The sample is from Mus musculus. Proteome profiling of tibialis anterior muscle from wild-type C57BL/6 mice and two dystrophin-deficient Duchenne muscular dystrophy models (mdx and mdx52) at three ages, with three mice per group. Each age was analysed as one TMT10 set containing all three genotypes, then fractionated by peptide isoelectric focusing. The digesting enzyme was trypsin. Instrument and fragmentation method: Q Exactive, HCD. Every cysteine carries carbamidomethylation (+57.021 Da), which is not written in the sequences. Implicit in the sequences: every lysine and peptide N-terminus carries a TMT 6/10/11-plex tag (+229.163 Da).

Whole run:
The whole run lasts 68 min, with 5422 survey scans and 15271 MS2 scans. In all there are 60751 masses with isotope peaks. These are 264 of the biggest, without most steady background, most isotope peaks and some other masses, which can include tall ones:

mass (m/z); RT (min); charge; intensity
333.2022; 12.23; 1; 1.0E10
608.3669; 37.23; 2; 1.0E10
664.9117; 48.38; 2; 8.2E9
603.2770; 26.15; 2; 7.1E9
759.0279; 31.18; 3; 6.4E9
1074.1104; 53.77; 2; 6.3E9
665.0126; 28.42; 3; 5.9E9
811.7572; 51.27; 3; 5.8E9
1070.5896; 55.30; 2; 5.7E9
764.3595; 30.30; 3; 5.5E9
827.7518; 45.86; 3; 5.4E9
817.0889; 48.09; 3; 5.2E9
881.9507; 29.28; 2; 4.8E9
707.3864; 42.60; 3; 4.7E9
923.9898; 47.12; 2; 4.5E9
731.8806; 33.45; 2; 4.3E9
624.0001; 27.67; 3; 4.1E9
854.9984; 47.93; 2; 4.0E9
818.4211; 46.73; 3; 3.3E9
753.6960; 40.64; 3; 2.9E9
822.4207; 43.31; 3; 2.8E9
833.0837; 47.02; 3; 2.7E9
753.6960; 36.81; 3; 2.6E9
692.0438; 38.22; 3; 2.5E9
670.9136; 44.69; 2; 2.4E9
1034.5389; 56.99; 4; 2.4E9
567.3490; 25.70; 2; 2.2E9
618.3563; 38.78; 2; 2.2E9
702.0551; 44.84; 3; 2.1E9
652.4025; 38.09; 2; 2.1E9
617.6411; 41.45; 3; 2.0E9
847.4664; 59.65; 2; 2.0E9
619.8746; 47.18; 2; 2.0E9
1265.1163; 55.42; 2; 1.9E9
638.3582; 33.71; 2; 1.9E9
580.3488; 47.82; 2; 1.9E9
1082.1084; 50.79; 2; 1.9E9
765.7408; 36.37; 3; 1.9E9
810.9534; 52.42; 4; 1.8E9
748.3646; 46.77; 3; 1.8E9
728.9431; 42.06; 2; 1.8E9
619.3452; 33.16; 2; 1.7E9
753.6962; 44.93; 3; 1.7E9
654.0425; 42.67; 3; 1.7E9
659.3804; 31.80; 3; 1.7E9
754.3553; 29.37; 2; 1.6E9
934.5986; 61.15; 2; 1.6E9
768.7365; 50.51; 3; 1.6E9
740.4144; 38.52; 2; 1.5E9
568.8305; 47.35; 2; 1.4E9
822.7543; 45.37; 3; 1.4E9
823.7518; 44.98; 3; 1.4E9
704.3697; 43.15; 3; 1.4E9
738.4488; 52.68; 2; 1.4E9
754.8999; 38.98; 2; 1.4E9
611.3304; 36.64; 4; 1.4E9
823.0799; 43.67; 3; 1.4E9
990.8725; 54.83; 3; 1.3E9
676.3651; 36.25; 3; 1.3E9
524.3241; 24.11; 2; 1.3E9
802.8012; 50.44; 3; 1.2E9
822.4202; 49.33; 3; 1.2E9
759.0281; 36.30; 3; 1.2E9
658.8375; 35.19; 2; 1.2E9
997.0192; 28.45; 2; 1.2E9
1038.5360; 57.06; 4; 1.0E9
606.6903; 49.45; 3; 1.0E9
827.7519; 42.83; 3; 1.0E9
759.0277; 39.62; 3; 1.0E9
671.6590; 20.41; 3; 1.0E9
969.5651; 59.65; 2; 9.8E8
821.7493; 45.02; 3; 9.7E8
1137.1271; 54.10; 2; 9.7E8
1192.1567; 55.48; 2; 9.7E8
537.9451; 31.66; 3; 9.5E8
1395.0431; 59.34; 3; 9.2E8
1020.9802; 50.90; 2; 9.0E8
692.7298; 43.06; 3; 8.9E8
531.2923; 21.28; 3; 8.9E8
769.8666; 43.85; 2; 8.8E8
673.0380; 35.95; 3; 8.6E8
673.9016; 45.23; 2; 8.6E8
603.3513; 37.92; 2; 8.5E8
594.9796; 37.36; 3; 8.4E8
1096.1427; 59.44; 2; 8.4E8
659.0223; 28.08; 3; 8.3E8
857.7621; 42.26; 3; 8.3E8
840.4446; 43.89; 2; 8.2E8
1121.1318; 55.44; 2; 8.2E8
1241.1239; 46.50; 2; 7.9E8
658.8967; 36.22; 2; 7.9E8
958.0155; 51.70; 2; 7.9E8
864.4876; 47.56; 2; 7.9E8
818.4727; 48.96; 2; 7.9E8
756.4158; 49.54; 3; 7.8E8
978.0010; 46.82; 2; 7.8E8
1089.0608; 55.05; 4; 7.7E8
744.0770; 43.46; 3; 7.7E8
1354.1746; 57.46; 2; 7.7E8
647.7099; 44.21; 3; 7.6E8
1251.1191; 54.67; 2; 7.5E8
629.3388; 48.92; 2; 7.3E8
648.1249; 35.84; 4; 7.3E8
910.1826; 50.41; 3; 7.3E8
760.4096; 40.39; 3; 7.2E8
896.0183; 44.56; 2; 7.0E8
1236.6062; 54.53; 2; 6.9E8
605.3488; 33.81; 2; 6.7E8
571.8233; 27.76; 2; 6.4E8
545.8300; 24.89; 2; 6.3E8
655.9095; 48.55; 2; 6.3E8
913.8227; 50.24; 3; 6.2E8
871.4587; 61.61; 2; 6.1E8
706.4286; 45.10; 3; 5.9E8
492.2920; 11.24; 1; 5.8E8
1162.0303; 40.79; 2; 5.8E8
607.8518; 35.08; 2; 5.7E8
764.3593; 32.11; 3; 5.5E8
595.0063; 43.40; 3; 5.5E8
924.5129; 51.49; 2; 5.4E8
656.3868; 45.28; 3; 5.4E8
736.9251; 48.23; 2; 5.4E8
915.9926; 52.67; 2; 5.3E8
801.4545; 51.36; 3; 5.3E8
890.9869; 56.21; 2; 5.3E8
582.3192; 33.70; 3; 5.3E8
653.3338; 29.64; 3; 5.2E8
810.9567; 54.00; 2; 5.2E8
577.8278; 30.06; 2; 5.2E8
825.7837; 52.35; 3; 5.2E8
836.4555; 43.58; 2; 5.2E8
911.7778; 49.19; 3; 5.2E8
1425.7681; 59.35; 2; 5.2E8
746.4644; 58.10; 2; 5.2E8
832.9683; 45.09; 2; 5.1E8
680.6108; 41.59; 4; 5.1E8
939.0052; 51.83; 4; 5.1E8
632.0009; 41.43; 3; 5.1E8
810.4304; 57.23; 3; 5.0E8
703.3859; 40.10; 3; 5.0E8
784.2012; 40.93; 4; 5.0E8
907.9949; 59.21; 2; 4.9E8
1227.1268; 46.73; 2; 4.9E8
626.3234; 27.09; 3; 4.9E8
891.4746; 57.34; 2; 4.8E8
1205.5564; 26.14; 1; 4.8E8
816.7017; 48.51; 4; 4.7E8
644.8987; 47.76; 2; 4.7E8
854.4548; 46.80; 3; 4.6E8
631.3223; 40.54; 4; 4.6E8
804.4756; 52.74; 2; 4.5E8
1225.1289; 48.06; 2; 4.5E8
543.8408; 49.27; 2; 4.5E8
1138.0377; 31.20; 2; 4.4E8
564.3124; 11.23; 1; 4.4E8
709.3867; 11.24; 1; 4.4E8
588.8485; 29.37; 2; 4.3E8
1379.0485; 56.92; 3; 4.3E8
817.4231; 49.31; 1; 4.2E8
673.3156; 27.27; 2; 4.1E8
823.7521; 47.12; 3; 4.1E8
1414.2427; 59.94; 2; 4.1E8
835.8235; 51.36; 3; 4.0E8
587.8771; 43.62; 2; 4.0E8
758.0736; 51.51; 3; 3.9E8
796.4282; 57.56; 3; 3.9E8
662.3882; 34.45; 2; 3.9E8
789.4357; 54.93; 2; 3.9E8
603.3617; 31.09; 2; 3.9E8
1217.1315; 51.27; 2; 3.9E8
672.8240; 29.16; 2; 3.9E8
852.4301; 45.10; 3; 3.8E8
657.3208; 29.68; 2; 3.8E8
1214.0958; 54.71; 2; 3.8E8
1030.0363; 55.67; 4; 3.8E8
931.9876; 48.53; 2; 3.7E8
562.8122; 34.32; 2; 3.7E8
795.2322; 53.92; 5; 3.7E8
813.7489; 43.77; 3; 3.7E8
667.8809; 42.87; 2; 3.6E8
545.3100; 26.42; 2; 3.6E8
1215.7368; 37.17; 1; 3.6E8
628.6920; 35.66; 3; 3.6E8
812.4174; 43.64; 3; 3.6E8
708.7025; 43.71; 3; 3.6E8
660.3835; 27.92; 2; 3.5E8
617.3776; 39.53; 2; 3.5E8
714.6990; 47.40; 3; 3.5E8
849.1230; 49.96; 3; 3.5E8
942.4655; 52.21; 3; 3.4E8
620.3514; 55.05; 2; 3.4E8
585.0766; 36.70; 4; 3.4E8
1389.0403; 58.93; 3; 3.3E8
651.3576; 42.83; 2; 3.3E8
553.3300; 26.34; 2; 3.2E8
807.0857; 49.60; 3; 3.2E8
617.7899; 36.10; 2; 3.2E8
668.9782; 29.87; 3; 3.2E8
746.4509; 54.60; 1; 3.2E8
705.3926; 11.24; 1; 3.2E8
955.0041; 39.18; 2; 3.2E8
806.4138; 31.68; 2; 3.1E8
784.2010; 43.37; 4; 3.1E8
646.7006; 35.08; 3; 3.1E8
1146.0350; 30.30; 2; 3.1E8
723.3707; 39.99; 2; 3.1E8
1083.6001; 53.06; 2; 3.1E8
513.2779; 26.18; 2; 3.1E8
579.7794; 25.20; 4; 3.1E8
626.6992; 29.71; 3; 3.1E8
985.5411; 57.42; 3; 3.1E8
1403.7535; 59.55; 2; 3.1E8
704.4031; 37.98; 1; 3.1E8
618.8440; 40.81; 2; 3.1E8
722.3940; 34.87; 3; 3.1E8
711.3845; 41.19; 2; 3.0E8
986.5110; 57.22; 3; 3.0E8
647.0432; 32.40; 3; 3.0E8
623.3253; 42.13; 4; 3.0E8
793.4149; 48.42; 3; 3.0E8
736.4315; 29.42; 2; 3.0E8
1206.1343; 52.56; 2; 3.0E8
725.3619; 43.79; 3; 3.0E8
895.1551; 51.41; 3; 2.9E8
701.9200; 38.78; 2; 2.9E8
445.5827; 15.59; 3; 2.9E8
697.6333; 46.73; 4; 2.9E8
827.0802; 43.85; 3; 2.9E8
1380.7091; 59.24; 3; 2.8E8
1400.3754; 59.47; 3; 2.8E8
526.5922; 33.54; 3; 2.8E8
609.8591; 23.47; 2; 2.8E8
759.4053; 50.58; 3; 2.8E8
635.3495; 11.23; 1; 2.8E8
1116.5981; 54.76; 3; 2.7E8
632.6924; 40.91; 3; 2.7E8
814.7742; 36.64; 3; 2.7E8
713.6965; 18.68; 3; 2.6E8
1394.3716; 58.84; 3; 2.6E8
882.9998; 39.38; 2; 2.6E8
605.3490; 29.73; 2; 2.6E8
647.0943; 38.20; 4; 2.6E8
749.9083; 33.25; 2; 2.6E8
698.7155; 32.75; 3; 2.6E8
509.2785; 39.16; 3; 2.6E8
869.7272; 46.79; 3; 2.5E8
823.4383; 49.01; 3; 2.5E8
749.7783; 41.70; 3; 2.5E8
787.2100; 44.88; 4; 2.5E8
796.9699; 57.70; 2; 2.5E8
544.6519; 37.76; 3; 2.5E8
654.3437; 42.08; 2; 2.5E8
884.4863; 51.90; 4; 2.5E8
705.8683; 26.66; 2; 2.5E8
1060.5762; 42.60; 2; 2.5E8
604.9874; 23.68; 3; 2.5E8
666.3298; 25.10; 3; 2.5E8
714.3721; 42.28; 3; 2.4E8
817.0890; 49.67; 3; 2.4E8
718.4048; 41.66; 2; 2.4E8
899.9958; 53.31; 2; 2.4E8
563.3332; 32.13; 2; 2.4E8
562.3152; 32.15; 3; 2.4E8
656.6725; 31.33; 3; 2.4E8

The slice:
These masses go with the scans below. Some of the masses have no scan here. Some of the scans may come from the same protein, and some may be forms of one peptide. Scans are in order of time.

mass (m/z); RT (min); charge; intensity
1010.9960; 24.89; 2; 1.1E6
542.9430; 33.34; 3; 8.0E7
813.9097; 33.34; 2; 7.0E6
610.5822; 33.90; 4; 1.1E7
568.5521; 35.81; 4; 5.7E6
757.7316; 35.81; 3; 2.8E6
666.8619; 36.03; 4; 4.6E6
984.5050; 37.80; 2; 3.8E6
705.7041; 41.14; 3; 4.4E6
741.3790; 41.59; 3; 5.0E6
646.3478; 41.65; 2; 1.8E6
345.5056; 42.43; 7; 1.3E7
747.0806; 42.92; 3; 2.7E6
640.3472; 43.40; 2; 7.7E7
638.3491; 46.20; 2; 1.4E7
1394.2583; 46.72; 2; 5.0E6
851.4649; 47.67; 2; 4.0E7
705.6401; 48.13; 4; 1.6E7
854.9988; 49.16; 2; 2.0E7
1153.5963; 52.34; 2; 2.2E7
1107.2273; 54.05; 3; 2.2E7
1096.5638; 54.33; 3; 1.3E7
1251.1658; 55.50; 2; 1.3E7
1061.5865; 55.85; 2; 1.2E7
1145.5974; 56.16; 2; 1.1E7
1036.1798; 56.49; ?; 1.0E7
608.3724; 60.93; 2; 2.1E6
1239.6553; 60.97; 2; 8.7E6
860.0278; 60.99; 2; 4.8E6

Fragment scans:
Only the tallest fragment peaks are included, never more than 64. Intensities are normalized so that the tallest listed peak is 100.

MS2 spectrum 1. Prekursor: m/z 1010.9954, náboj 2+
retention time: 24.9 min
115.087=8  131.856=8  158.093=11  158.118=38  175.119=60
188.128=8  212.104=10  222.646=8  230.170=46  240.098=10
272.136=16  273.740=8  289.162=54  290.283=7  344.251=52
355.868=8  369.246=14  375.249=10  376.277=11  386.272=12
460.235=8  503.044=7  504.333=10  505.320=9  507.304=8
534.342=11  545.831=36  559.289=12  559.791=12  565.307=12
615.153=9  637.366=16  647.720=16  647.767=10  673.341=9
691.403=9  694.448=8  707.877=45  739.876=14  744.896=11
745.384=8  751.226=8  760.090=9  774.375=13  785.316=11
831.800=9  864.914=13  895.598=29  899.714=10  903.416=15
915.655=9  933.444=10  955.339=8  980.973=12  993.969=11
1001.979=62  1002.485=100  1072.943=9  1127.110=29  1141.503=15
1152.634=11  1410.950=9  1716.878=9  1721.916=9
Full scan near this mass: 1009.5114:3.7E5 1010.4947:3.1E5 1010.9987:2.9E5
Annotated peaks: no ion series assigned
Possible peptides: unassigned

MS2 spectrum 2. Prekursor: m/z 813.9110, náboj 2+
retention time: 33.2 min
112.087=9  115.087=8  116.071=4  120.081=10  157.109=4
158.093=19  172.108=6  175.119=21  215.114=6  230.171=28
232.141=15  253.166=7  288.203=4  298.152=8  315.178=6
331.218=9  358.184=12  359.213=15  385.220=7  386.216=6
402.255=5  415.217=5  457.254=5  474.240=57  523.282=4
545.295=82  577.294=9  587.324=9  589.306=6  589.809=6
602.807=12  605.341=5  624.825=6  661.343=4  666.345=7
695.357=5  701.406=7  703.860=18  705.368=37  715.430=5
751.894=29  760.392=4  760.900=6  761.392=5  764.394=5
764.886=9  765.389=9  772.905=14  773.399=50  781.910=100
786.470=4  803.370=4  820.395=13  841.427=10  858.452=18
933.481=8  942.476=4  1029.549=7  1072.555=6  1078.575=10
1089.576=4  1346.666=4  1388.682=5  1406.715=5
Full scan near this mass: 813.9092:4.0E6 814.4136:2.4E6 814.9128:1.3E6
Annotated peaks:
| m/z | ion |
|---|---|
| 175.119 | y1 +R |
| 232.141 | y2 +G |
| 577.294 | y10 2+ |
| 359.213 | b1 +E |
| 474.240 | b2 +D |
| 587.324 | b3 +L |
| 858.452 | b5 +RD |
| 589.306 | b8 2+ +TFA |
| 624.825 | b9 2+ +A |
| 157.109 | y1-H2O |
| 158.093 | y1-NH3 |
| 215.114 | y2-NH3 |
| 315.178 | y3-CH4SO |
| 386.216 | y4-CH4SO |
| 457.254 | y5-CH4SO |
| 705.368 | y7-CH4SO |
| 820.395 | y8-CH4SO |
| 1089.576 | y10-CH4SO |
| 545.295 | y10-CH4SO 2+ |
| 841.427 | b5-NH3 |
| 942.476 | b6-NH3 |
| 331.218 | a1 |
| 781.910 | precursor-CH4SO 2+ |
| 385.220 | internal DLR |
| 112.087 | imm R-NH3 |
| 120.081 | imm F |
| 230.171 | cleaved tag |
| 589.809 | b8 2+ M+1 |
Possible peptides:
1. EDLRDTFAAM(ox)GR (99%)
From: Myosin regulatory light chain 11 (Myl11, P97457)

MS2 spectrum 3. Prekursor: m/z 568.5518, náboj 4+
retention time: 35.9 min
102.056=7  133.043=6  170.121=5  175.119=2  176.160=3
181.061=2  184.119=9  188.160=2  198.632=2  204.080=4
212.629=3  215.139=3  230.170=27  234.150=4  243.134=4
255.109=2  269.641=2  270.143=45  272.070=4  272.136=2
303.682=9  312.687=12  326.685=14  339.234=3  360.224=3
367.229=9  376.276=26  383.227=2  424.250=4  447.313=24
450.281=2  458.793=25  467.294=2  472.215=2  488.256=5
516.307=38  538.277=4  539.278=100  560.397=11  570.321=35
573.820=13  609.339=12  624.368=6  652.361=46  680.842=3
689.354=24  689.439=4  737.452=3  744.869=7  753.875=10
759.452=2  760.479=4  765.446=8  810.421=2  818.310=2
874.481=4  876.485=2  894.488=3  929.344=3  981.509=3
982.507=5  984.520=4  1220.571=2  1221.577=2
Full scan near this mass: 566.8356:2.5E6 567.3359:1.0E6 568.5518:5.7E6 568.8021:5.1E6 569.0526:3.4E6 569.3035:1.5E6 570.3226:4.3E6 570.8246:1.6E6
Annotated peaks:
| m/z | ion |
|---|---|
| 376.276 | y1 +K |
| 447.313 | y2 +A |
| 560.397 | y3 +L |
| 689.439 | y4 +E |
| 760.479 | y5 +A |
| 458.793 | y6 2+ +R |
| 516.307 | y7 2+ +D |
| 573.820 | y8 2+ +D |
| 609.339 | y9 2+ +A |
| 689.354 | y10 2+ +C |
| 753.875 | y11 2+ +E |
| 810.421 | y12 2+ +L |
| 367.229 | b1 +H |
| 184.119 | b1 2+ |
| 424.250 | b2 +G |
| 212.629 | b2 2+ |
| 539.278 | b3 +D |
| 270.143 | b3 2+ |
| 652.361 | b4 +L |
| 326.685 | b4 2+ |
| 765.446 | b5 +L |
| 383.227 | b5 2+ |
| 894.488 | b6 +E |
| 450.281 | y6-NH3 2+ |
| 680.842 | y10-NH3 2+ |
| 744.869 | y11-H2O 2+ |
| 876.485 | b6-H2O |
| 339.234 | a1 |
| 624.368 | a4 |
| 737.452 | a5 |
| 215.139 | internal LE-CO |
| 243.134 | internal LE |
| 272.136 | internal DR |
| 472.215 | internal DRAE |
| 102.056 | imm E |
| 133.043 | imm C(cam) |
| 230.170 | cleaved tag |
Possible peptides:
1. HGDLLECADDRAELAK (99%)
From: Albumin (Alb, P07724)

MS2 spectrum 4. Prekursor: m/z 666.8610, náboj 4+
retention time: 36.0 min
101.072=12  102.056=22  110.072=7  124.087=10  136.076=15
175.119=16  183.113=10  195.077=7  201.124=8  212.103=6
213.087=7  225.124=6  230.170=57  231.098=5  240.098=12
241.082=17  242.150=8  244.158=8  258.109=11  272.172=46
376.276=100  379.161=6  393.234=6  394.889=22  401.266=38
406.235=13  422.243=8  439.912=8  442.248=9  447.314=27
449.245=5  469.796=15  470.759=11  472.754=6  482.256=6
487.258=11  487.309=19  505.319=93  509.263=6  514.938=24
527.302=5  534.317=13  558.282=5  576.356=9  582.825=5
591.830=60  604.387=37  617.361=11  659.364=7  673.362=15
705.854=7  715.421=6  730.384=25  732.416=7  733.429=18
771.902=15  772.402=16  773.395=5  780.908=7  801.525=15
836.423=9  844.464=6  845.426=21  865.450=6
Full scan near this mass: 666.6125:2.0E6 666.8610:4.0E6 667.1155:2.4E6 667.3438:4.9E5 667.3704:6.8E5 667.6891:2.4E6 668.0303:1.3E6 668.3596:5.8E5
Annotated peaks:
| m/z | ion |
|---|---|
| 376.276 | y1 +K |
| 505.319 | y2 +E |
| 604.387 | y3 +V |
| 733.429 | y4 +E |
| 801.525 | b3 +VKD |
| 401.266 | b3 2+ |
| 469.796 | b4 2+ +H |
| 534.317 | b5 2+ +E |
| 591.830 | b6 2+ +D |
| 394.889 | b6 3+ |
| 673.362 | b7 2+ +Y |
| 449.245 | b7 3+ |
| 730.384 | b8 2+ +N |
| 487.258 | b8 3+ |
| 780.908 | b9 2+ +T |
| 845.426 | b10 2+ +E |
| 487.309 | y2-H2O |
| 244.158 | y2-H2O 2+ |
| 715.421 | y4-H2O |
| 844.464 | y5-NH3 |
| 422.243 | y5-H2O 2+ |
| 582.825 | b6-H2O 2+ |
| 771.902 | b9-H2O 2+ |
| 772.402 | b9-NH3 2+ |
| 836.423 | b10-H2O 2+ |
| 213.087 | internal TE-H2O |
| 231.098 | internal TE |
| 240.098 | internal QE-H2O |
| 242.150 | internal LQ |
| 258.109 | internal QE |
| 379.161 | internal YNT |
| 101.072 | imm Q |
| 102.056 | imm E |
| 110.072 | imm H |
| 136.076 | imm Y |
| 230.170 | cleaved tag |
Possible peptides:
1. VKDHEDYNTELQEVEK with an M+1 precursor (99%)
From: Nesprin-1 (Syne1, Q6ZWR6)

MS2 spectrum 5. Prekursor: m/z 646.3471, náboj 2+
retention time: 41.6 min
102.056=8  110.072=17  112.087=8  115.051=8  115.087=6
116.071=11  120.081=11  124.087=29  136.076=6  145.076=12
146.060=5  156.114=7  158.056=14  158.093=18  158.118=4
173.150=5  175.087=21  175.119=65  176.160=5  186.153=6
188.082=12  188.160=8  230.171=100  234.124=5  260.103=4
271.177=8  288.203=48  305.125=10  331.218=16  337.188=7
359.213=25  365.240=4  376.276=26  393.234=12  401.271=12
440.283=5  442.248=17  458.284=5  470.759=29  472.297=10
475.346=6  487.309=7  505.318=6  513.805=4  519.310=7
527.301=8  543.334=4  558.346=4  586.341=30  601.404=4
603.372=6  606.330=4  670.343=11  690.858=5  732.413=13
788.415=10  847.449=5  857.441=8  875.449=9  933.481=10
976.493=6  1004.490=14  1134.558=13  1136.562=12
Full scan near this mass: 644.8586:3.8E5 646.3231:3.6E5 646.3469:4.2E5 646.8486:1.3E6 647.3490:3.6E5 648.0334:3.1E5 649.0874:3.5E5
Annotated peaks:
| m/z | ion |
|---|---|
| 175.119 | y1 +R |
| 288.203 | y2 +L |
| 933.481 | y7 |
| 359.213 | b1 +E |
| 472.297 | b2 +L |
| 586.341 | b3 +N |
| 788.415 | b4 +W(ox) |
| 875.449 | b5 +S |
| 1004.490 | b6 +E |
| 158.093 | y1-NH3 |
| 271.177 | y2-NH3 |
| 857.441 | b5-H2O |
| 331.218 | a1 |
| 558.346 | a3 |
| 847.449 | a5 |
| 976.493 | a6 |
| 102.056 | imm E |
| 112.087 | imm R-NH3 |
| 230.171 | cleaved tag |
Possible peptides:
1. ELNW(ox)SELR (90%)
From: Glycerol-3-phosphate dehydrogenase, mitochondrial (Gpd2, Q64521)

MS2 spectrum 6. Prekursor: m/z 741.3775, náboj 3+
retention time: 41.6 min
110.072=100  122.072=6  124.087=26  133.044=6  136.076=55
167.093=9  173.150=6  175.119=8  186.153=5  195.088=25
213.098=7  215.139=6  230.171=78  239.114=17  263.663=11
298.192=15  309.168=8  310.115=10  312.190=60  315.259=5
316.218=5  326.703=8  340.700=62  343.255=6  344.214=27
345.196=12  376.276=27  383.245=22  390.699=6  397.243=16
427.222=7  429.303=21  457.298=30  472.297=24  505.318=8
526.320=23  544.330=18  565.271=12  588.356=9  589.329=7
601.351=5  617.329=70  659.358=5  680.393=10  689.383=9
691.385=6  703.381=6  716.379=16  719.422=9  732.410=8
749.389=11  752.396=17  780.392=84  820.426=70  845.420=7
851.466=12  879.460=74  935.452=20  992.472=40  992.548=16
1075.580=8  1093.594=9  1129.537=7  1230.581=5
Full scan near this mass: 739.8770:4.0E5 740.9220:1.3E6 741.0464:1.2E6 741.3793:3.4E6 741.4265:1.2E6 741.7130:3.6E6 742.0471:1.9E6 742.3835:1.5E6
Annotated peaks:
| m/z | ion |
|---|---|
| 749.389 | y4 |
| 820.426 | y5 +A |
| 935.452 | y6 +D |
| 992.472 | y7 +G |
| 1129.537 | y8 +H |
| 565.271 | y8 2+ |
| 1230.581 | y9 +T |
| 344.214 | b1 +N |
| 457.298 | b2 +I |
| 617.329 | b3 +C |
| 780.392 | b4 +Y |
| 879.460 | b5 +V |
| 992.548 | b6 +I |
| 1093.594 | b7 +T |
| 1075.580 | b7-H2O |
| 316.218 | a1 |
| 429.303 | a2 |
| 589.329 | a3 |
| 752.396 | a4 |
| 851.466 | a5 |
| 167.093 | internal HG-CO |
| 195.088 | internal HG |
| 215.139 | internal IT |
| 239.114 | internal TH |
| 310.115 | internal HGD |
| 544.330 | internal DAK |
| 601.351 | internal GDAK |
| 659.358 | internal DAKD |
| 110.072 | imm H |
| 133.044 | imm C(cam) |
| 136.076 | imm Y |
| 230.171 | cleaved tag |
Possible peptides:
1. NICYVITHGDAKDQ(deam)E (95%)
From: Myosin regulatory light chain 11 (Myl11, P97457)

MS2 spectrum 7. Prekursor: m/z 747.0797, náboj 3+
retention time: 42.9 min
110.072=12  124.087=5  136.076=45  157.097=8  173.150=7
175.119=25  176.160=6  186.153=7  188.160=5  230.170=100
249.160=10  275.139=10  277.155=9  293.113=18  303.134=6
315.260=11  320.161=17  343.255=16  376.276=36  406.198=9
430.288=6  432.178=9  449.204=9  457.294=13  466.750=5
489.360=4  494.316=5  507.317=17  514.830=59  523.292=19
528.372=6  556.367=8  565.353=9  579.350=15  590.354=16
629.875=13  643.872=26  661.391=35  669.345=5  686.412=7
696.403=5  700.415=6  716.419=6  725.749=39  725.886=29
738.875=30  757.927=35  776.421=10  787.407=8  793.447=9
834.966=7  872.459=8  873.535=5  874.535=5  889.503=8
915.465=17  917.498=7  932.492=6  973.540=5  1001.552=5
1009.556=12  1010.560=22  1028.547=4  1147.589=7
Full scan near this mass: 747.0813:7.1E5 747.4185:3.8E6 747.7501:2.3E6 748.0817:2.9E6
Annotated peaks:
| m/z | ion |
|---|---|
| 376.276 | y1 +K |
| 507.317 | y2 +M |
| 343.255 | b1 +L |
| 457.294 | b2 +N |
| 556.367 | b3 +V |
| 514.830 | b5 2+ +KN(deam) |
| 579.350 | b6 2+ +E |
| 643.872 | b7 2+ +E |
| 700.415 | b8 2+ +L |
| 757.927 | b9 2+ +D |
| 793.447 | b10 2+ +A |
| 932.492 | b12 2+ +M(ox)M |
| 590.354 | y3-CH4SO |
| 661.391 | y4-CH4SO |
| 776.421 | y5-CH4SO |
| 889.503 | y6-CH4SO |
| 1147.589 | y8-CH4SO |
| 315.260 | a1 |
| 528.372 | a3 |
| 725.749 | precursor-CH4SO 3+ |
| 230.170 | cleaved tag |
Possible peptides:
1. LNVKN(deam)EELDAM(ox)MK (98%)
From: Myosin regulatory light chain 11 (Myl11, P97457)

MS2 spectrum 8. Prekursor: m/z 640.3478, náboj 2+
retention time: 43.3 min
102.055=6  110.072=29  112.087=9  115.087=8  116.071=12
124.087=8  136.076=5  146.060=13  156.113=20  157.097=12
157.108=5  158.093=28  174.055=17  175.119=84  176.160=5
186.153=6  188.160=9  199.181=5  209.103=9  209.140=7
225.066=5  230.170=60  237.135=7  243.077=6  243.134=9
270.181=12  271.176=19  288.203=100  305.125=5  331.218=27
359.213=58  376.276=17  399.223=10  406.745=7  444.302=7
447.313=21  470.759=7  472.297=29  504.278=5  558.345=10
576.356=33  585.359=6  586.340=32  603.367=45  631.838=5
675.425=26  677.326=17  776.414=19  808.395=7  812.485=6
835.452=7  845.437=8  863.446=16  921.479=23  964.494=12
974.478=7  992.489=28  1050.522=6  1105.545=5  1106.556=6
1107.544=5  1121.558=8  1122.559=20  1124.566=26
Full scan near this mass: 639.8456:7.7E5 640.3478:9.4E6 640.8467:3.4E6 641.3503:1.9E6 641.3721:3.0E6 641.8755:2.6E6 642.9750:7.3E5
Relative to scan 5, this peptide measures about 12.00 Da lighter. Shared peaks include that scan's b1, b2, b3, y1 and y2. Moved by the same mass: scan 5's b4 to 776.414, b5 to 863.446, b6 to 992.489, y7 to 921.479.
Annotated peaks:
| m/z | ion |
|---|---|
| 175.119 | y1 +R |
| 288.203 | y2 +L |
| 504.278 | y4 +SE |
| 808.395 | y6 +NW(kyn) |
| 921.479 | y7 +L |
| 359.213 | b1 +E |
| 472.297 | b2 +L |
| 586.340 | b3 +N |
| 776.414 | b4 +W(kyn) |
| 863.446 | b5 +S |
| 992.489 | b6 +E |
| 157.108 | y1-H2O |
| 158.093 | y1-NH3 |
| 271.176 | y2-NH3 |
| 677.326 | y5-NH3 |
| 845.437 | b5-H2O |
| 974.478 | b6-H2O |
| 331.218 | a1 |
| 444.302 | a2 |
| 558.345 | a3 |
| 835.452 | a5 |
| 964.494 | a6 |
| 631.838 | precursor-NH3 2+ |
| 243.134 | internal EL |
| 305.125 | internal NW(kyn) |
| 102.055 | imm E |
| 112.087 | imm R-NH3 |
| 230.170 | cleaved tag |
Possible peptides:
1. ELNW(kyn)SELR (90%)
From: Glycerol-3-phosphate dehydrogenase, mitochondrial (Gpd2, Q64521)

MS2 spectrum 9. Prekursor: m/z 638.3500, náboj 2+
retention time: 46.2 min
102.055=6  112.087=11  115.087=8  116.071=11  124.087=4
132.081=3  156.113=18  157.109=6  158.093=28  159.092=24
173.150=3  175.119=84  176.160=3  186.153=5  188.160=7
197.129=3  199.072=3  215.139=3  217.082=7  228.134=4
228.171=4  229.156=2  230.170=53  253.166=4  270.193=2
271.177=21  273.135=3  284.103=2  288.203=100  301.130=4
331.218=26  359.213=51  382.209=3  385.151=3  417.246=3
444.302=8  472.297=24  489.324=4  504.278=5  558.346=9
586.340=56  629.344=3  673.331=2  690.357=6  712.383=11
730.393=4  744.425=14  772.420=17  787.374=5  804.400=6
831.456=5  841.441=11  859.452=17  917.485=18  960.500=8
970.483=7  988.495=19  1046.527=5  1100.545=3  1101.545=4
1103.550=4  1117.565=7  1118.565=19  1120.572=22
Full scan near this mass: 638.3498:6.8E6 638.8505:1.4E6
Relative to scan 8, this peptide measures about 4.00 Da lighter. Recurring here: scan 8's b1, b2, b3, y1, y2 and y4. Shifted by that mass: that scan's b4 to 772.420, b5 to 859.452, b6 to 988.495, y6 to 804.400, y7 to 917.485.
Annotated peaks:
| m/z | ion |
|---|---|
| 175.119 | y1 +R |
| 288.203 | y2 +L |
| 417.246 | y3 +E |
| 504.278 | y4 +S |
| 690.357 | y5 +W |
| 804.400 | y6 +N |
| 917.485 | y7 +L |
| 359.213 | b1 +E |
| 472.297 | b2 +L |
| 586.340 | b3 +N |
| 772.420 | b4 +W |
| 859.452 | b5 +S |
| 988.495 | b6 +E |
| 157.109 | y1-H2O |
| 158.093 | y1-NH3 |
| 270.193 | y2-H2O |
| 271.177 | y2-NH3 |
| 673.331 | y5-NH3 |
| 787.374 | y6-NH3 |
| 841.441 | b5-H2O |
| 970.483 | b6-H2O |
| 331.218 | a1 |
| 444.302 | a2 |
| 558.346 | a3 |
| 744.425 | a4 |
| 831.456 | a5 |
| 960.500 | a6 |
| 629.344 | precursor-H2O 2+ |
| 199.072 | internal SE-H2O |
| 217.082 | internal SE |
| 228.134 | internal LN |
| 273.135 | internal NW-CO |
| 301.130 | internal NW |
| 102.055 | imm E |
| 112.087 | imm R-NH3 |
| 159.092 | imm W |
| 230.170 | cleaved tag |
Possible peptides:
1. ELNWSELR (99%)
From: Glycerol-3-phosphate dehydrogenase, mitochondrial (Gpd2, Q64521)

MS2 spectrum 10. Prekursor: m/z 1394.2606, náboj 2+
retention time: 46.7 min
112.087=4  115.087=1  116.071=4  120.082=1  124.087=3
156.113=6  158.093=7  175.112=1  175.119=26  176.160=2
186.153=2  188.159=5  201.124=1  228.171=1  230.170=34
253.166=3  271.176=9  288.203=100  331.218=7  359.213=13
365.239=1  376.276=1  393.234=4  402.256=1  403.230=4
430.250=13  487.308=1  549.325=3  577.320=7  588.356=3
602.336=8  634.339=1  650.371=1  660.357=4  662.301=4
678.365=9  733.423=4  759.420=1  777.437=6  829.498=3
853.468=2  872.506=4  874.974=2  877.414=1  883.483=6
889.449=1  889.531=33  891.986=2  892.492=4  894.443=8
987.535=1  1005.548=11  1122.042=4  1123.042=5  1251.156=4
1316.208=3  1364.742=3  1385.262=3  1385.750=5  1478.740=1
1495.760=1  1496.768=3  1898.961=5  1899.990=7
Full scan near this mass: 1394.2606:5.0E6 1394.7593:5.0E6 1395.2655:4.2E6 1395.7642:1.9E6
Annotated peaks: no ion series assigned
Possible peptides: none found

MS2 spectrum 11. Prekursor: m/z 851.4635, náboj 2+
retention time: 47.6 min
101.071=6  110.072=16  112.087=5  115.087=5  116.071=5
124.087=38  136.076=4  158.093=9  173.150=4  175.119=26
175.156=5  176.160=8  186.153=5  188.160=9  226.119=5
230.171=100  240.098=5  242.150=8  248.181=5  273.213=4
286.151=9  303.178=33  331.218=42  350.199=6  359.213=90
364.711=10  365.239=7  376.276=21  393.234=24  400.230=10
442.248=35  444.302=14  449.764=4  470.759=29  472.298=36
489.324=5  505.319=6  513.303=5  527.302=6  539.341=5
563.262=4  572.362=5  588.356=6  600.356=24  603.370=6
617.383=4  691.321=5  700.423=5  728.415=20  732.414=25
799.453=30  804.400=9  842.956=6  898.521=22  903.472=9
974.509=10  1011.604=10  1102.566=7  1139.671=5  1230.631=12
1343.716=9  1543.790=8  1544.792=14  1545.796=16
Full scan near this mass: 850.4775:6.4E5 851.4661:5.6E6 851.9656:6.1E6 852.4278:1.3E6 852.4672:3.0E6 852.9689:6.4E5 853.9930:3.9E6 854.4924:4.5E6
Annotated peaks:
| m/z | ion |
|---|---|
| 175.119 | y1 +R |
| 303.178 | y2 +Q |
| 563.262 | y4 +ME |
| 691.321 | y5 +Q |
| 804.400 | y6 +L |
| 903.472 | y7 +V |
| 974.509 | y8 +A |
| 1102.566 | y9 +Q |
| 1230.631 | y10 +Q |
| 1343.716 | y11 +L |
| 359.213 | b1 +E |
| 472.298 | b2 +L |
| 600.356 | b3 +Q |
| 728.415 | b4 +Q |
| 799.453 | b5 +A |
| 898.521 | b6 +V |
| 1011.604 | b7 +L |
| 1139.671 | b8 +Q |
| 158.093 | y1-NH3 |
| 286.151 | y2-NH3 |
| 331.218 | a1 |
| 444.302 | a2 |
| 572.362 | a3 |
| 700.423 | a4 |
| 842.956 | precursor-NH3 2+ |
| 242.150 | internal LQ |
| 101.071 | imm Q |
| 112.087 | imm R-NH3 |
| 230.171 | cleaved tag |
Possible peptides:
1. ELQQAVLQMEQR (99%)
From: Nucleobindin-1 (Nucb1, Q02819)

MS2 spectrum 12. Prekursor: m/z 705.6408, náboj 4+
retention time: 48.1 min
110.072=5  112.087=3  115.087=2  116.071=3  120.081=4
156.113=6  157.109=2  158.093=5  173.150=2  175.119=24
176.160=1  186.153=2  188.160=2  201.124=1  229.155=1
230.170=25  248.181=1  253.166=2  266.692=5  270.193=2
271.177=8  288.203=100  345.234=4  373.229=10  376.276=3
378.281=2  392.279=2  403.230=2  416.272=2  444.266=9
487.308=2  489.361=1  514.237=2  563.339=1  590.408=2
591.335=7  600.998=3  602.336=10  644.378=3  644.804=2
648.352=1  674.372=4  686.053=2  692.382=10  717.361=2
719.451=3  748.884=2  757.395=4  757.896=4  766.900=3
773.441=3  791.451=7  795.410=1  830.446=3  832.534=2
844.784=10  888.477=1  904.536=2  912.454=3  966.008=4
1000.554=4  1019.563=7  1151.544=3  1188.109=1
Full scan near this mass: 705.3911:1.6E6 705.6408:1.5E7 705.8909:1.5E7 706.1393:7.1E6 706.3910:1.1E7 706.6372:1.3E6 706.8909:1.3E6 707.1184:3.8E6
Annotated peaks:
| m/z | ion |
|---|---|
| 175.119 | y1 +R |
| 288.203 | y2 +L |
| 403.230 | y3 +D |
| 644.378 | y9 2+ |
| 600.998 | y13 3+ |
| 373.229 | b1 +E(me) |
| 444.266 | b2 +A |
| 591.335 | b3 +F |
| 692.382 | b4 +T |
| 791.451 | b5 +V |
| 904.536 | b6 +I |
| 1019.563 | b7 +D |
| 766.900 | b11 2+ |
| 795.410 | b12 2+ +G |
| 966.008 | b15 2+ +IID |
| 844.784 | b18 3+ +KED |
| 157.109 | y1-H2O |
| 158.093 | y1-NH3 |
| 270.193 | y2-H2O |
| 271.177 | y2-NH3 |
| 674.372 | b4-H2O |
| 773.441 | b5-H2O |
| 757.896 | b11-H2O 2+ |
| 345.234 | a1 |
| 416.272 | a2 |
| 563.339 | a3 |
| 201.124 | internal TV |
| 487.308 | internal KE |
| 514.237 | internal DQNR |
| 602.336 | internal DKE |
| 717.361 | internal DKED |
| 112.087 | imm R-NH3 |
| 120.081 | imm F |
| 230.170 | cleaved tag |
Possible peptides:
1. E(me)AFTVIDQNRDGIIDKEDLR (90%)
From: Myosin regulatory light chain 11 (Myl11, P97457)

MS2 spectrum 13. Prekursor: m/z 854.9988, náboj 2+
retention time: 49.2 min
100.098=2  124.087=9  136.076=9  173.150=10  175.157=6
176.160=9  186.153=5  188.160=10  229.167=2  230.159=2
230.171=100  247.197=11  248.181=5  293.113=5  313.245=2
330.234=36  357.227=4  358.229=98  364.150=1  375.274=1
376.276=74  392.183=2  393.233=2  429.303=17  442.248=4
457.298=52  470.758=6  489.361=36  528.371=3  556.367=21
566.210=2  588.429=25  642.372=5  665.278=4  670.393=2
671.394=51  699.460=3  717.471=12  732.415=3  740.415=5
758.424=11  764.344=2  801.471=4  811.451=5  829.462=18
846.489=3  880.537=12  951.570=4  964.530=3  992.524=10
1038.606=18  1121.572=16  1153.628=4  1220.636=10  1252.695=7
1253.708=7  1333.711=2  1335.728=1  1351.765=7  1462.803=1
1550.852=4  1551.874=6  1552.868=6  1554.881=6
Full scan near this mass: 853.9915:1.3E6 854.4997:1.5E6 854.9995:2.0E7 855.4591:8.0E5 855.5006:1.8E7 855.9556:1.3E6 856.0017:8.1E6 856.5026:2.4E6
Annotated peaks:
| m/z | ion |
|---|---|
| 376.276 | y1 +K |
| 489.361 | y2 +I |
| 588.429 | y3 +V |
| 717.471 | y4 +E |
| 880.537 | y5 +Y |
| 951.570 | y6 +A |
| 1038.606 | y7 +S |
| 1153.628 | y8 +D |
| 1252.695 | y9 +V |
| 1351.765 | y10 +V |
| 358.229 | b1 +Q |
| 457.298 | b2 +V |
| 556.367 | b3 +V |
| 671.394 | b4 +D |
| 758.424 | b5 +S |
| 829.462 | b6 +A |
| 992.524 | b7 +Y |
| 1121.572 | b8 +E |
| 1220.636 | b9 +V |
| 1333.711 | b10 +I |
| 699.460 | y4-H2O |
| 740.415 | b5-H2O |
| 811.451 | b6-H2O |
| 330.234 | a1 |
| 429.303 | a2 |
| 528.371 | a3 |
| 801.471 | a6 |
| 964.530 | a7 |
| 846.489 | precursor-NH3 2+ |
| 293.113 | internal YE |
| 364.150 | internal AYE |
| 392.183 | internal YEV |
| 136.076 | imm Y |
| 230.171 | cleaved tag |
| 1253.708 | y9 M+1 |
Possible peptides:
1. QVVDSAYEVIK (99%)
From: L-lactate dehydrogenase A chain (Ldha, P06151)

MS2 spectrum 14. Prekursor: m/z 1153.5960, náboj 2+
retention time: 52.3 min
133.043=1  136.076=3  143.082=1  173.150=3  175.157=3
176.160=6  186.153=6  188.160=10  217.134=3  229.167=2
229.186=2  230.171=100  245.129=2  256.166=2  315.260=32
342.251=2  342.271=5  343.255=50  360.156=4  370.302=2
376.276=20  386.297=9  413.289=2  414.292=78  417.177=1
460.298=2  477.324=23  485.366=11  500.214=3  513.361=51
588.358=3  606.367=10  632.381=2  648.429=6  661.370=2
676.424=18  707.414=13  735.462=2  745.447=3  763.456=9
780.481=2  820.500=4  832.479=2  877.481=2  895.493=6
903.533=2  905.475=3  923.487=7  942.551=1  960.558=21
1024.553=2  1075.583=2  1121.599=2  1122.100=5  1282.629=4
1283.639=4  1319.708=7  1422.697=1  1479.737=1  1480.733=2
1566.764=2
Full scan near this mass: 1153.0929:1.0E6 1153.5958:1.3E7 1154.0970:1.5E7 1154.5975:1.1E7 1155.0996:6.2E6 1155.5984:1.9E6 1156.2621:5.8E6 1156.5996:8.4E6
Annotated peaks:
| m/z | ion |
|---|---|
| 376.276 | y1 +K |
| 477.324 | y2 +T |
| 606.367 | y3 +E |
| 707.414 | y4 +T |
| 820.500 | y5 +I |
| 1024.553 | y7 +GM(ox) |
| 343.255 | b1 +I |
| 414.292 | b2 +A |
| 513.361 | b3 +V |
| 676.424 | b4 +Y |
| 763.456 | b5 +S |
| 923.487 | b6 +C |
| 1282.629 | b9 +PFD |
| 460.298 | y2-NH3 |
| 588.358 | y3-H2O |
| 903.533 | y6-CH4SO |
| 960.558 | y7-CH4SO |
| 1075.583 | y8-CH4SO |
| 1319.708 | y10-CH4SO |
| 1479.737 | y11-CH4SO |
| 1566.764 | y12-CH4SO |
| 745.447 | b5-H2O |
| 905.475 | b6-H2O |
| 1422.697 | b11-CH4SO |
| 315.260 | a1 |
| 386.297 | a2 |
| 485.366 | a3 |
| 648.429 | a4 |
| 735.462 | a5 |
| 895.493 | a6 |
| 1121.599 | precursor-CH4SO 2+ |
| 217.134 | internal PF-CO |
| 245.129 | internal PF |
| 360.156 | internal PFD |
| 417.177 | internal PFDG |
| 133.043 | imm C(cam) |
| 136.076 | imm Y |
| 230.171 | cleaved tag |
| 1122.100 | precursor-CH4SO 2+ M+1 |
| 1283.639 | b9 M+1 |
| 1480.733 | y11-CH4SO M+1 |
Possible peptides:
1. IAVYSCPFDGM(ox)ITETK (99%)
From: T-complex protein 1 subunit theta (Cct8, P42932)

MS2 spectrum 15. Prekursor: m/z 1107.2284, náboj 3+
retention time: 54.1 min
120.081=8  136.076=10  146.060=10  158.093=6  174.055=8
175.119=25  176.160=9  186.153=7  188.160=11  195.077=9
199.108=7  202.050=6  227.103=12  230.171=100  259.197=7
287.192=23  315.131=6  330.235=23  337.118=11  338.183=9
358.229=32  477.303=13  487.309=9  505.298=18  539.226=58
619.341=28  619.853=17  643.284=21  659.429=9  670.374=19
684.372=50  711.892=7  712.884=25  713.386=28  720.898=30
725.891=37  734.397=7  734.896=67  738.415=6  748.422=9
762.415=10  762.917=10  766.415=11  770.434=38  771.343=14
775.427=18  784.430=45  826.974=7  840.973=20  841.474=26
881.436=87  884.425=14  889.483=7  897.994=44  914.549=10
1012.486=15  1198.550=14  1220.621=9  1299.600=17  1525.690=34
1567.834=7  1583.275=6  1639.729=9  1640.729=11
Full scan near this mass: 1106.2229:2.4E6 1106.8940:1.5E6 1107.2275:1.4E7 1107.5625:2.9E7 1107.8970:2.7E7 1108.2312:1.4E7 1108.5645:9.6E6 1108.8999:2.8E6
Annotated peaks:
| m/z | ion |
|---|---|
| 175.119 | y1 +R |
| 338.183 | y2 +Y |
| 643.284 | y4 +SW(diox) |
| 771.343 | y5 +Q |
| 884.425 | y6 +I |
| 1012.486 | y7 +Q |
| 1198.550 | y9 +GE |
| 1299.600 | y10 +T |
| 1525.690 | y12 +PE |
| 1639.729 | y13 +N |
| 287.192 | b1 +G |
| 358.229 | b2 +A |
| 505.298 | b3 +F |
| 619.341 | b4 +N |
| 766.415 | b5 +F |
| 881.436 | b6 +D |
| 619.853 | b7 2+ +K |
| 684.372 | b8 2+ +E |
| 734.896 | b9 2+ +T |
| 784.430 | b10 2+ +V |
| 840.973 | b11 2+ +I |
| 897.994 | b12 2+ +N |
| 158.093 | y1-NH3 |
| 539.226 | y3-NH3 |
| 725.891 | b9-H2O 2+ |
| 775.427 | b10-H2O 2+ |
| 889.483 | b12-NH3 2+ |
| 259.197 | a1 |
| 330.235 | a2 |
| 477.303 | a3 |
| 738.415 | a5 |
| 199.108 | internal PE-CO |
| 227.103 | internal PE |
| 315.131 | internal GEQ |
| 487.309 | internal KE |
| 120.081 | imm F |
| 136.076 | imm Y |
| 230.171 | cleaved tag |
| 841.474 | b11 2+ M+1 |
| 1640.729 | y13 M+1 |
Possible peptides:
1. GAFNFDKETVINPETGEQIQSW(diox)YR (90%)
From: Dipeptidyl peptidase 3 (Dpp3, Q99KK7)

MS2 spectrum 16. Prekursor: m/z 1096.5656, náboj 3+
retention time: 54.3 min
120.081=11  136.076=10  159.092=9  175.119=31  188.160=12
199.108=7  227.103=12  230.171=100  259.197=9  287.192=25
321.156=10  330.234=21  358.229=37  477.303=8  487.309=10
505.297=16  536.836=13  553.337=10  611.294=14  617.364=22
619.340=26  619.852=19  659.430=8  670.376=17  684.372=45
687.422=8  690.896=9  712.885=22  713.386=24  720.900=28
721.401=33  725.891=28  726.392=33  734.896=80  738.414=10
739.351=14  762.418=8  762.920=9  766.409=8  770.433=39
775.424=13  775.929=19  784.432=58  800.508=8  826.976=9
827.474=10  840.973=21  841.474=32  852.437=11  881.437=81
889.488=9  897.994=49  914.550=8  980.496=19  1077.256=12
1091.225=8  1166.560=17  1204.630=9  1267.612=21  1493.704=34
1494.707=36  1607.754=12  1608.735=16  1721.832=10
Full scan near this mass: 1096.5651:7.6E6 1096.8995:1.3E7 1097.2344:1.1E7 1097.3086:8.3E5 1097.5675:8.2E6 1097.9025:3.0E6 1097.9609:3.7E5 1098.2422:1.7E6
Against scan 15, the neutral mass is about 31.99 Da lighter. Shared peaks include that scan's b6, b7 2+, b8 2+, b9 2+, b10 2+, b11 2+, b12 2+ and y1. Shifted by that mass: scan 15's y4 to 611.294, y5 to 739.351, y6 to 852.437, y7 to 980.496, y9 to 1166.560.
Annotated peaks:
| m/z | ion |
|---|---|
| 175.119 | y1 +R |
| 611.294 | y4 +SWY |
| 739.351 | y5 +Q |
| 852.437 | y6 +I |
| 980.496 | y7 +Q |
| 1166.560 | y9 +GE |
| 1267.612 | y10 +T |
| 1493.704 | y12 +PE |
| 1607.754 | y13 +N |
| 287.192 | b1 +G |
| 358.229 | b2 +A |
| 505.297 | b3 +F |
| 619.340 | b4 +N |
| 766.409 | b5 +F |
| 881.437 | b6 +D |
| 619.852 | b7 2+ +K |
| 684.372 | b8 2+ +E |
| 734.896 | b9 2+ +T |
| 784.432 | b10 2+ +V |
| 840.973 | b11 2+ +I |
| 897.994 | b12 2+ +N |
| 321.156 | y2-NH3 |
| 725.891 | b9-H2O 2+ |
| 775.424 | b10-H2O 2+ |
| 889.488 | b12-NH3 2+ |
| 259.197 | a1 |
| 330.234 | a2 |
| 477.303 | a3 |
| 738.414 | a5 |
| 199.108 | internal PE-CO |
| 227.103 | internal PE |
| 487.309 | internal KE |
| 687.422 | internal KETV |
| 120.081 | imm F |
| 136.076 | imm Y |
| 159.092 | imm W |
| 230.171 | cleaved tag |
| 726.392 | b9-H2O 2+ M+1 |
| 775.929 | b10-H2O 2+ M+1 |
| 841.474 | b11 2+ M+1 |
| 1494.707 | y12 M+1 |
Possible peptides:
1. GAFNFDKETVINPETGEQIQSWYR (99%)
From: Dipeptidyl peptidase 3 (Dpp3, Q99KK7)

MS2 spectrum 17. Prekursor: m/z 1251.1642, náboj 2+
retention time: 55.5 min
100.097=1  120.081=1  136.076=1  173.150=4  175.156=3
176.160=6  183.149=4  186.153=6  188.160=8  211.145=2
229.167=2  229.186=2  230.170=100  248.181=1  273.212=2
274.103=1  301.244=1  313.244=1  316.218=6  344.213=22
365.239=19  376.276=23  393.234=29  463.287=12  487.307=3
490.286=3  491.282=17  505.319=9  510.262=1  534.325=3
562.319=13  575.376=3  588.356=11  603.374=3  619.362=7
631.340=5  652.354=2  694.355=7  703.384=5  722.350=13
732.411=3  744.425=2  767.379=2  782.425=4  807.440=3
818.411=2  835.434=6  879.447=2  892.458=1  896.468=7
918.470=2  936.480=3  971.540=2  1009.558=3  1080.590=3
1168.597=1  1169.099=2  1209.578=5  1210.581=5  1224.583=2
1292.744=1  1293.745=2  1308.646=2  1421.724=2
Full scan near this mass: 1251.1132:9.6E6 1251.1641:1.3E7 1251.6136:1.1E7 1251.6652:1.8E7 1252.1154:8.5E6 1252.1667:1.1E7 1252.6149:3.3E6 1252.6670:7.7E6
Annotated peaks:
| m/z | ion |
|---|---|
| 376.276 | y1 +K |
| 505.319 | y2 +E |
| 619.362 | y3 +N |
| 782.425 | y4 +Y |
| 896.468 | y5 +N |
| 1009.558 | y6 +I |
| 1080.590 | y7 +A |
| 1292.744 | y9 +VI |
| 344.213 | b1 +N |
| 491.282 | b2 +F |
| 562.319 | b3 +A |
| 722.350 | b4 +C |
| 835.434 | b5 +L |
| 936.480 | b6 +T |
| 1209.578 | b9 +TGD |
| 1308.646 | b10 +V |
| 1421.724 | b11 +I |
| 487.307 | y2-H2O |
| 879.447 | y5-NH3 |
| 818.411 | b5-NH3 |
| 918.470 | b6-H2O |
| 316.218 | a1 |
| 463.287 | a2 |
| 534.325 | a3 |
| 694.355 | a4 |
| 807.440 | a5 |
| 274.103 | internal TGD |
| 120.081 | imm F |
| 136.076 | imm Y |
| 230.170 | cleaved tag |
| 1210.581 | b9 M+1 |
| 1293.745 | y9 M+1 |
Possible peptides:
1. NFACLTTGDVIAINYNEK (99%)
From: Ubiquitin recognition factor in ER-associated degradation protein 1 (Ufd1, P70362)

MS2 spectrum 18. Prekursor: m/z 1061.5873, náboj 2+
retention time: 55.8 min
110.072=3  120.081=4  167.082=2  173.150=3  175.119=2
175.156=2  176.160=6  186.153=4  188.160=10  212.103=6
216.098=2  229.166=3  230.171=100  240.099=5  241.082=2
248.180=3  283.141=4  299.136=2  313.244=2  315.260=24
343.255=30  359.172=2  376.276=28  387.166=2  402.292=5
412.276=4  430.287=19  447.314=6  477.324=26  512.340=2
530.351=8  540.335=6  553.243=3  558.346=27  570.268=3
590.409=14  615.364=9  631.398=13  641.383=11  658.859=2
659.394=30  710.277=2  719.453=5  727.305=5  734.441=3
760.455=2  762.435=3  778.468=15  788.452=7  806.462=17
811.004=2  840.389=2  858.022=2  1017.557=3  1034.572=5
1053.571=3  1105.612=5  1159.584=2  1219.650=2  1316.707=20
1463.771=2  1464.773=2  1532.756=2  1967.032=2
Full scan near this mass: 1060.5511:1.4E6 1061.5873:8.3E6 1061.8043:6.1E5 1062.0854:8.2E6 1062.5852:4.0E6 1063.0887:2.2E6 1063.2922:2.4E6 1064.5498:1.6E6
Annotated peaks:
| m/z | ion |
|---|---|
| 376.276 | y1 +K |
| 477.324 | y2 +T |
| 590.409 | y3 +I |
| 719.453 | y4 +E |
| 1034.572 | y7 +D(-h2o)FA |
| 1105.612 | y8 +A |
| 1219.650 | y9 +N |
| 1316.707 | y10 +P |
| 658.859 | y10 2+ |
| 1463.771 | y11 +F |
| 343.255 | b1 +L |
| 430.287 | b2 +S |
| 558.346 | b3 +Q |
| 659.394 | b4 +T |
| 806.462 | b5 +F |
| 1017.557 | b7 +PN |
| 1532.756 | b12 |
| 412.276 | b2-H2O |
| 540.335 | b3-H2O |
| 641.383 | b4-H2O |
| 788.452 | b5-H2O |
| 315.260 | a1 |
| 402.292 | a2 |
| 530.351 | a3 |
| 631.398 | a4 |
| 778.468 | a5 |
| 212.103 | internal PN |
| 216.098 | internal SQ |
| 283.141 | internal PNA |
| 359.172 | internal FPN |
| 387.166 | internal AD(-h2o)FA |
| 120.081 | imm F |
| 230.171 | cleaved tag |
| 1464.773 | y11 M+1 |
Possible peptides:
1. LSQTFPNAD(-h2o)FAEITK (85%)
2. other (15%)
From: Albumin (Alb, P07724)

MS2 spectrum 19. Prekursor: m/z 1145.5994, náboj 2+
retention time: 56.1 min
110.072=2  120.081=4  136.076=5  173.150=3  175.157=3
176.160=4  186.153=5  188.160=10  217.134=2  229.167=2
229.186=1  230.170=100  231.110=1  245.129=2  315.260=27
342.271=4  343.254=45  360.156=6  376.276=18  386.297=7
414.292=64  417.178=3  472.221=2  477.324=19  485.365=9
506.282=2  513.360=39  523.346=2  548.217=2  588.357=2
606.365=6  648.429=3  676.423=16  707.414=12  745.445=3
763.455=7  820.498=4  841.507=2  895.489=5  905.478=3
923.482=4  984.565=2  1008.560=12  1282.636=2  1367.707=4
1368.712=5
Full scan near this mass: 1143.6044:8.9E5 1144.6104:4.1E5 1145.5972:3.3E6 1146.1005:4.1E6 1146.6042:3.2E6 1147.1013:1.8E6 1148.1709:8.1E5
Relative to scan 14, this peptide measures about 15.99 Da lighter. Recurring here: scan 14's b5, b6, b9, y1, y2, y3, y4 and y5. Shifted by that mass: that scan's y7 to 1008.560.
Annotated peaks:
| m/z | ion |
|---|---|
| 376.276 | y1 +K |
| 477.324 | y2 +T |
| 606.365 | y3 +E |
| 707.414 | y4 +T |
| 820.498 | y5 +I |
| 1008.560 | y7 +GM |
| 1367.707 | y10 +PFD |
| 343.254 | b1 +I |
| 414.292 | b2 +A |
| 513.360 | b3 +V |
| 676.423 | b4 +Y |
| 763.455 | b5 +S |
| 923.482 | b6 +C |
| 1282.636 | b9 +PFD |
| 588.357 | y3-H2O |
| 745.445 | b5-H2O |
| 905.478 | b6-H2O |
| 315.260 | a1 |
| 386.297 | a2 |
| 485.365 | a3 |
| 648.429 | a4 |
| 895.489 | a6 |
| 217.134 | internal PF-CO |
| 245.129 | internal PF |
| 360.156 | internal PFD |
| 417.178 | internal PFDG |
| 548.217 | internal PFDGM |
| 120.081 | imm F |
| 136.076 | imm Y |
| 230.170 | cleaved tag |
| 1368.712 | y10 M+1 |
Possible peptides:
1. IAVYSCPFDGMITETK (99%)
From: T-complex protein 1 subunit theta (Cct8, P42932)

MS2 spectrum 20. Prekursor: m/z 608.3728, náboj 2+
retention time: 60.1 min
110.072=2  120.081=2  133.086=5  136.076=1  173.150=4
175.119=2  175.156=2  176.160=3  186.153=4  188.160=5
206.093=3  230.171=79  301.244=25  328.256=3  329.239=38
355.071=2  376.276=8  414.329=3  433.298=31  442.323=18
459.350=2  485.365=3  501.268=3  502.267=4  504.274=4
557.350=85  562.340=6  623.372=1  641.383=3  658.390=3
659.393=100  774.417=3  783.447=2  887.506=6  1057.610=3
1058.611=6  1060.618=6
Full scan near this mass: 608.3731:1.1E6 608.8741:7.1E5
Annotated peaks:
| m/z | ion |
|---|---|
| 376.276 | y1 +K |
| 433.298 | y2 +G |
| 562.340 | y3 +E |
| 659.393 | y4 +P |
| 774.417 | y5 +D |
| 887.506 | y6 +L |
| 329.239 | b1 +V |
| 442.323 | b2 +L |
| 557.350 | b3 +D |
| 783.447 | b5 +PE |
| 641.383 | y4-H2O |
| 301.244 | a1 |
| 414.329 | a2 |
| 230.171 | cleaved tag |
Possible peptides:
1. VLDPEGK (99%)
From: Myosin regulatory light chain 11 (Myl11, P97457) (or a close relative)

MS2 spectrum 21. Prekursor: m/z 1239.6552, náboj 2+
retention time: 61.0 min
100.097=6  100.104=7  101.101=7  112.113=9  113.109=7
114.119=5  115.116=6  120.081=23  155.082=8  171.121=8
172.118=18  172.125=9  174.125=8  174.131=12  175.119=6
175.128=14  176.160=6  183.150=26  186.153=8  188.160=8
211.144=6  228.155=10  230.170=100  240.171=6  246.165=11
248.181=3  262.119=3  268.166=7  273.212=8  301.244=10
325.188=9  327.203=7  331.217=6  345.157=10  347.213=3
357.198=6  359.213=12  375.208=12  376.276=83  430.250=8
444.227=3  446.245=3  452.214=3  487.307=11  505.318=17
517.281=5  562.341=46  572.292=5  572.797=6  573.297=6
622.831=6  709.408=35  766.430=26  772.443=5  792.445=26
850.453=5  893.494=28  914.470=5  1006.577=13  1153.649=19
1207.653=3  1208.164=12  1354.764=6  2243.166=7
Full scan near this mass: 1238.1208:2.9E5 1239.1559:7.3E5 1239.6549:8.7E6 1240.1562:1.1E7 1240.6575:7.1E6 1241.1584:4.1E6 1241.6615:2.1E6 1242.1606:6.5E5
Annotated peaks:
| m/z | ion |
|---|---|
| 376.276 | y1 +K |
| 505.318 | y2 +E |
| 562.341 | y3 +G |
| 709.408 | y4 +F |
| 359.213 | b1 +E |
| 430.250 | b2 +A |
| 517.281 | b3 +S |
| 914.470 | b7 |
| 487.307 | y2-H2O |
| 792.445 | y5-CH4SO |
| 893.494 | y6-CH4SO |
| 1006.577 | y7-CH4SO |
| 1153.649 | y8-CH4SO |
| 331.217 | a1 |
| 1207.653 | precursor-CH4SO 2+ |
| 120.081 | imm F |
| 230.170 | cleaved tag |
Possible peptides:
1. EASGP(ox)INFTVFLTM(ox)FGEK (25%)
2. other (75%)
From: Myosin regulatory light chain 11 (Myl11, P97457), if the peptide is right

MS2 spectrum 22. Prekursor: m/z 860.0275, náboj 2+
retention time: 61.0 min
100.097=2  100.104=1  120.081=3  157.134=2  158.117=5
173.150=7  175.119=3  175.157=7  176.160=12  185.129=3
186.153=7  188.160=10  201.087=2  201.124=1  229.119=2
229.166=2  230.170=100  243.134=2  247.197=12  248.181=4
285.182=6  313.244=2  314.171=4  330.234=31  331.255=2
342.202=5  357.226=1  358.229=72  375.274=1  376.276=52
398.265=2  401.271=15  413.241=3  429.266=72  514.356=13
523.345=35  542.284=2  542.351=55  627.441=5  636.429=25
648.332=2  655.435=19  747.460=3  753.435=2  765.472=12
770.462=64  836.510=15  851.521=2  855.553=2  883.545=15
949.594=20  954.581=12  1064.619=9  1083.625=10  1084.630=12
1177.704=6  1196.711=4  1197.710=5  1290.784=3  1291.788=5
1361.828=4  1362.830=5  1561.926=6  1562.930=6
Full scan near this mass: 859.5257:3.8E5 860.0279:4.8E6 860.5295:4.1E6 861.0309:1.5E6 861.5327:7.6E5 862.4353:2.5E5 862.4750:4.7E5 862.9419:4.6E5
Annotated peaks:
| m/z | ion |
|---|---|
| 376.276 | y1 +K |
| 523.345 | y2 +F |
| 636.429 | y3 +L |
| 765.472 | y4 +E |
| 836.510 | y5 +A |
| 949.594 | y6 +I |
| 1064.619 | y7 +D |
| 1177.704 | y8 +L |
| 1290.784 | y9 +L |
| 1361.828 | y10 +A |
| 358.229 | b1 +Q |
| 429.266 | b2 +A |
| 542.351 | b3 +L |
| 655.435 | b4 +L |
| 770.462 | b5 +D |
| 883.545 | b6 +I |
| 954.581 | b7 +A |
| 1083.625 | b8 +E |
| 1196.711 | b9 +L |
| 747.460 | y4-H2O |
| 753.435 | b5-NH3 |
| 330.234 | a1 |
| 401.271 | a2 |
| 514.356 | a3 |
| 627.441 | a4 |
| 855.553 | a6 |
| 851.521 | precursor-NH3 2+ |
| 157.134 | internal AL-CO |
| 185.129 | internal AL |
| 201.087 | internal AE |
| 201.124 | internal LD-CO |
| 229.119 | internal LD |
| 243.134 | internal EL |
| 314.171 | internal IAE |
| 342.202 | internal LLD |
| 413.241 | internal ALLD |
| 120.081 | imm F |
| 230.170 | cleaved tag |
| 1084.630 | b8 M+1 |
| 1197.710 | b9 M+1 |
| 1291.788 | y9 M+1 |
| 1362.830 | y10 M+1 |
Possible peptides:
1. QALLDIAELFK (99%)
From: Carnitine O-palmitoyltransferase 1, muscle isoform (Cpt1b, Q924X2)

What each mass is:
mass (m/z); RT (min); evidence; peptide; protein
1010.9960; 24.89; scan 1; unlabelled; -
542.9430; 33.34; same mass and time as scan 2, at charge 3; EDLRDTFAAM(ox)GR; Myl11
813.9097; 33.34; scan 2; EDLRDTFAAM(ox)GR; Myl11
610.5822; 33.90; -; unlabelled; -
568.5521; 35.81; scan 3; HGDLLECADDRAELAK; Alb
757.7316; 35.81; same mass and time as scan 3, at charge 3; HGDLLECADDRAELAK; Alb
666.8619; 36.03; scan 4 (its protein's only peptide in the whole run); VKDHEDYNTELQEVEK with an M+1 precursor; Syne1 (rests on one peptide)
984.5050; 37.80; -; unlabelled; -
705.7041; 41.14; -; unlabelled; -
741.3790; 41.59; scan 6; NICYVITHGDAKDQ(deam)E; Myl11
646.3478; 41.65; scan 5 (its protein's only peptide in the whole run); ELNW(ox)SELR; Gpd2 (rests on one peptide)
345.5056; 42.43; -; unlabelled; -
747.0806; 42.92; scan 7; LNVKN(deam)EELDAM(ox)MK; Myl11
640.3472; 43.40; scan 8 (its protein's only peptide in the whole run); ELNW(kyn)SELR; Gpd2 (rests on one peptide)
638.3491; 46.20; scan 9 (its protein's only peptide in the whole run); ELNWSELR; Gpd2 (rests on one peptide)
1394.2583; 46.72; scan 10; unlabelled; -
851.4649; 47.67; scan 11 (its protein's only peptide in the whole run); ELQQAVLQMEQR; Nucb1 (rests on one peptide)
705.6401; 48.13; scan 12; E(me)AFTVIDQNRDGIIDKEDLR; Myl11
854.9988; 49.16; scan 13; QVVDSAYEVIK; Ldha
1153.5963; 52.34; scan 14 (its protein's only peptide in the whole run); IAVYSCPFDGM(ox)ITETK; Cct8 (rests on one peptide)
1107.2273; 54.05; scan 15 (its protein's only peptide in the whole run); GAFNFDKETVINPETGEQIQSW(diox)YR; Dpp3 (rests on one peptide)
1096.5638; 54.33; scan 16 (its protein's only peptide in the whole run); GAFNFDKETVINPETGEQIQSWYR; Dpp3 (rests on one peptide)
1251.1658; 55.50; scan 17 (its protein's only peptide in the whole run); NFACLTTGDVIAINYNEK; Ufd1 (rests on one peptide)
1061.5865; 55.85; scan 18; LSQTFPNAD(-h2o)FAEITK; Alb
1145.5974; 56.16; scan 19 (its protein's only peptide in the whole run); IAVYSCPFDGMITETK; Cct8 (rests on one peptide)
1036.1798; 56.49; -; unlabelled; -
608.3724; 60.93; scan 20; VLDPEGK; Myl11 (or a close relative)
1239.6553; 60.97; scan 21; EASGP(ox)INFTVFLTM(ox)FGEK (only a guess); Myl11, if the peptide is right
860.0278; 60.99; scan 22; QALLDIAELFK; Cpt1b

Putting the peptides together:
- Scans 2, 6, 7, 12 and 20: 5 peptides of Myosin regulatory light chain 11 (Myl11, P97457). These scans cover residues 32-72, 106-112 and 155-169 of its 169 residues. 1 of the peptides could also come from a close relative. Scan 21 may belong here too.
- Scans 3 and 18: 2 peptides of Albumin (Alb, P07724). These scans cover residues 243-257 and 271-286 of its 608 residues.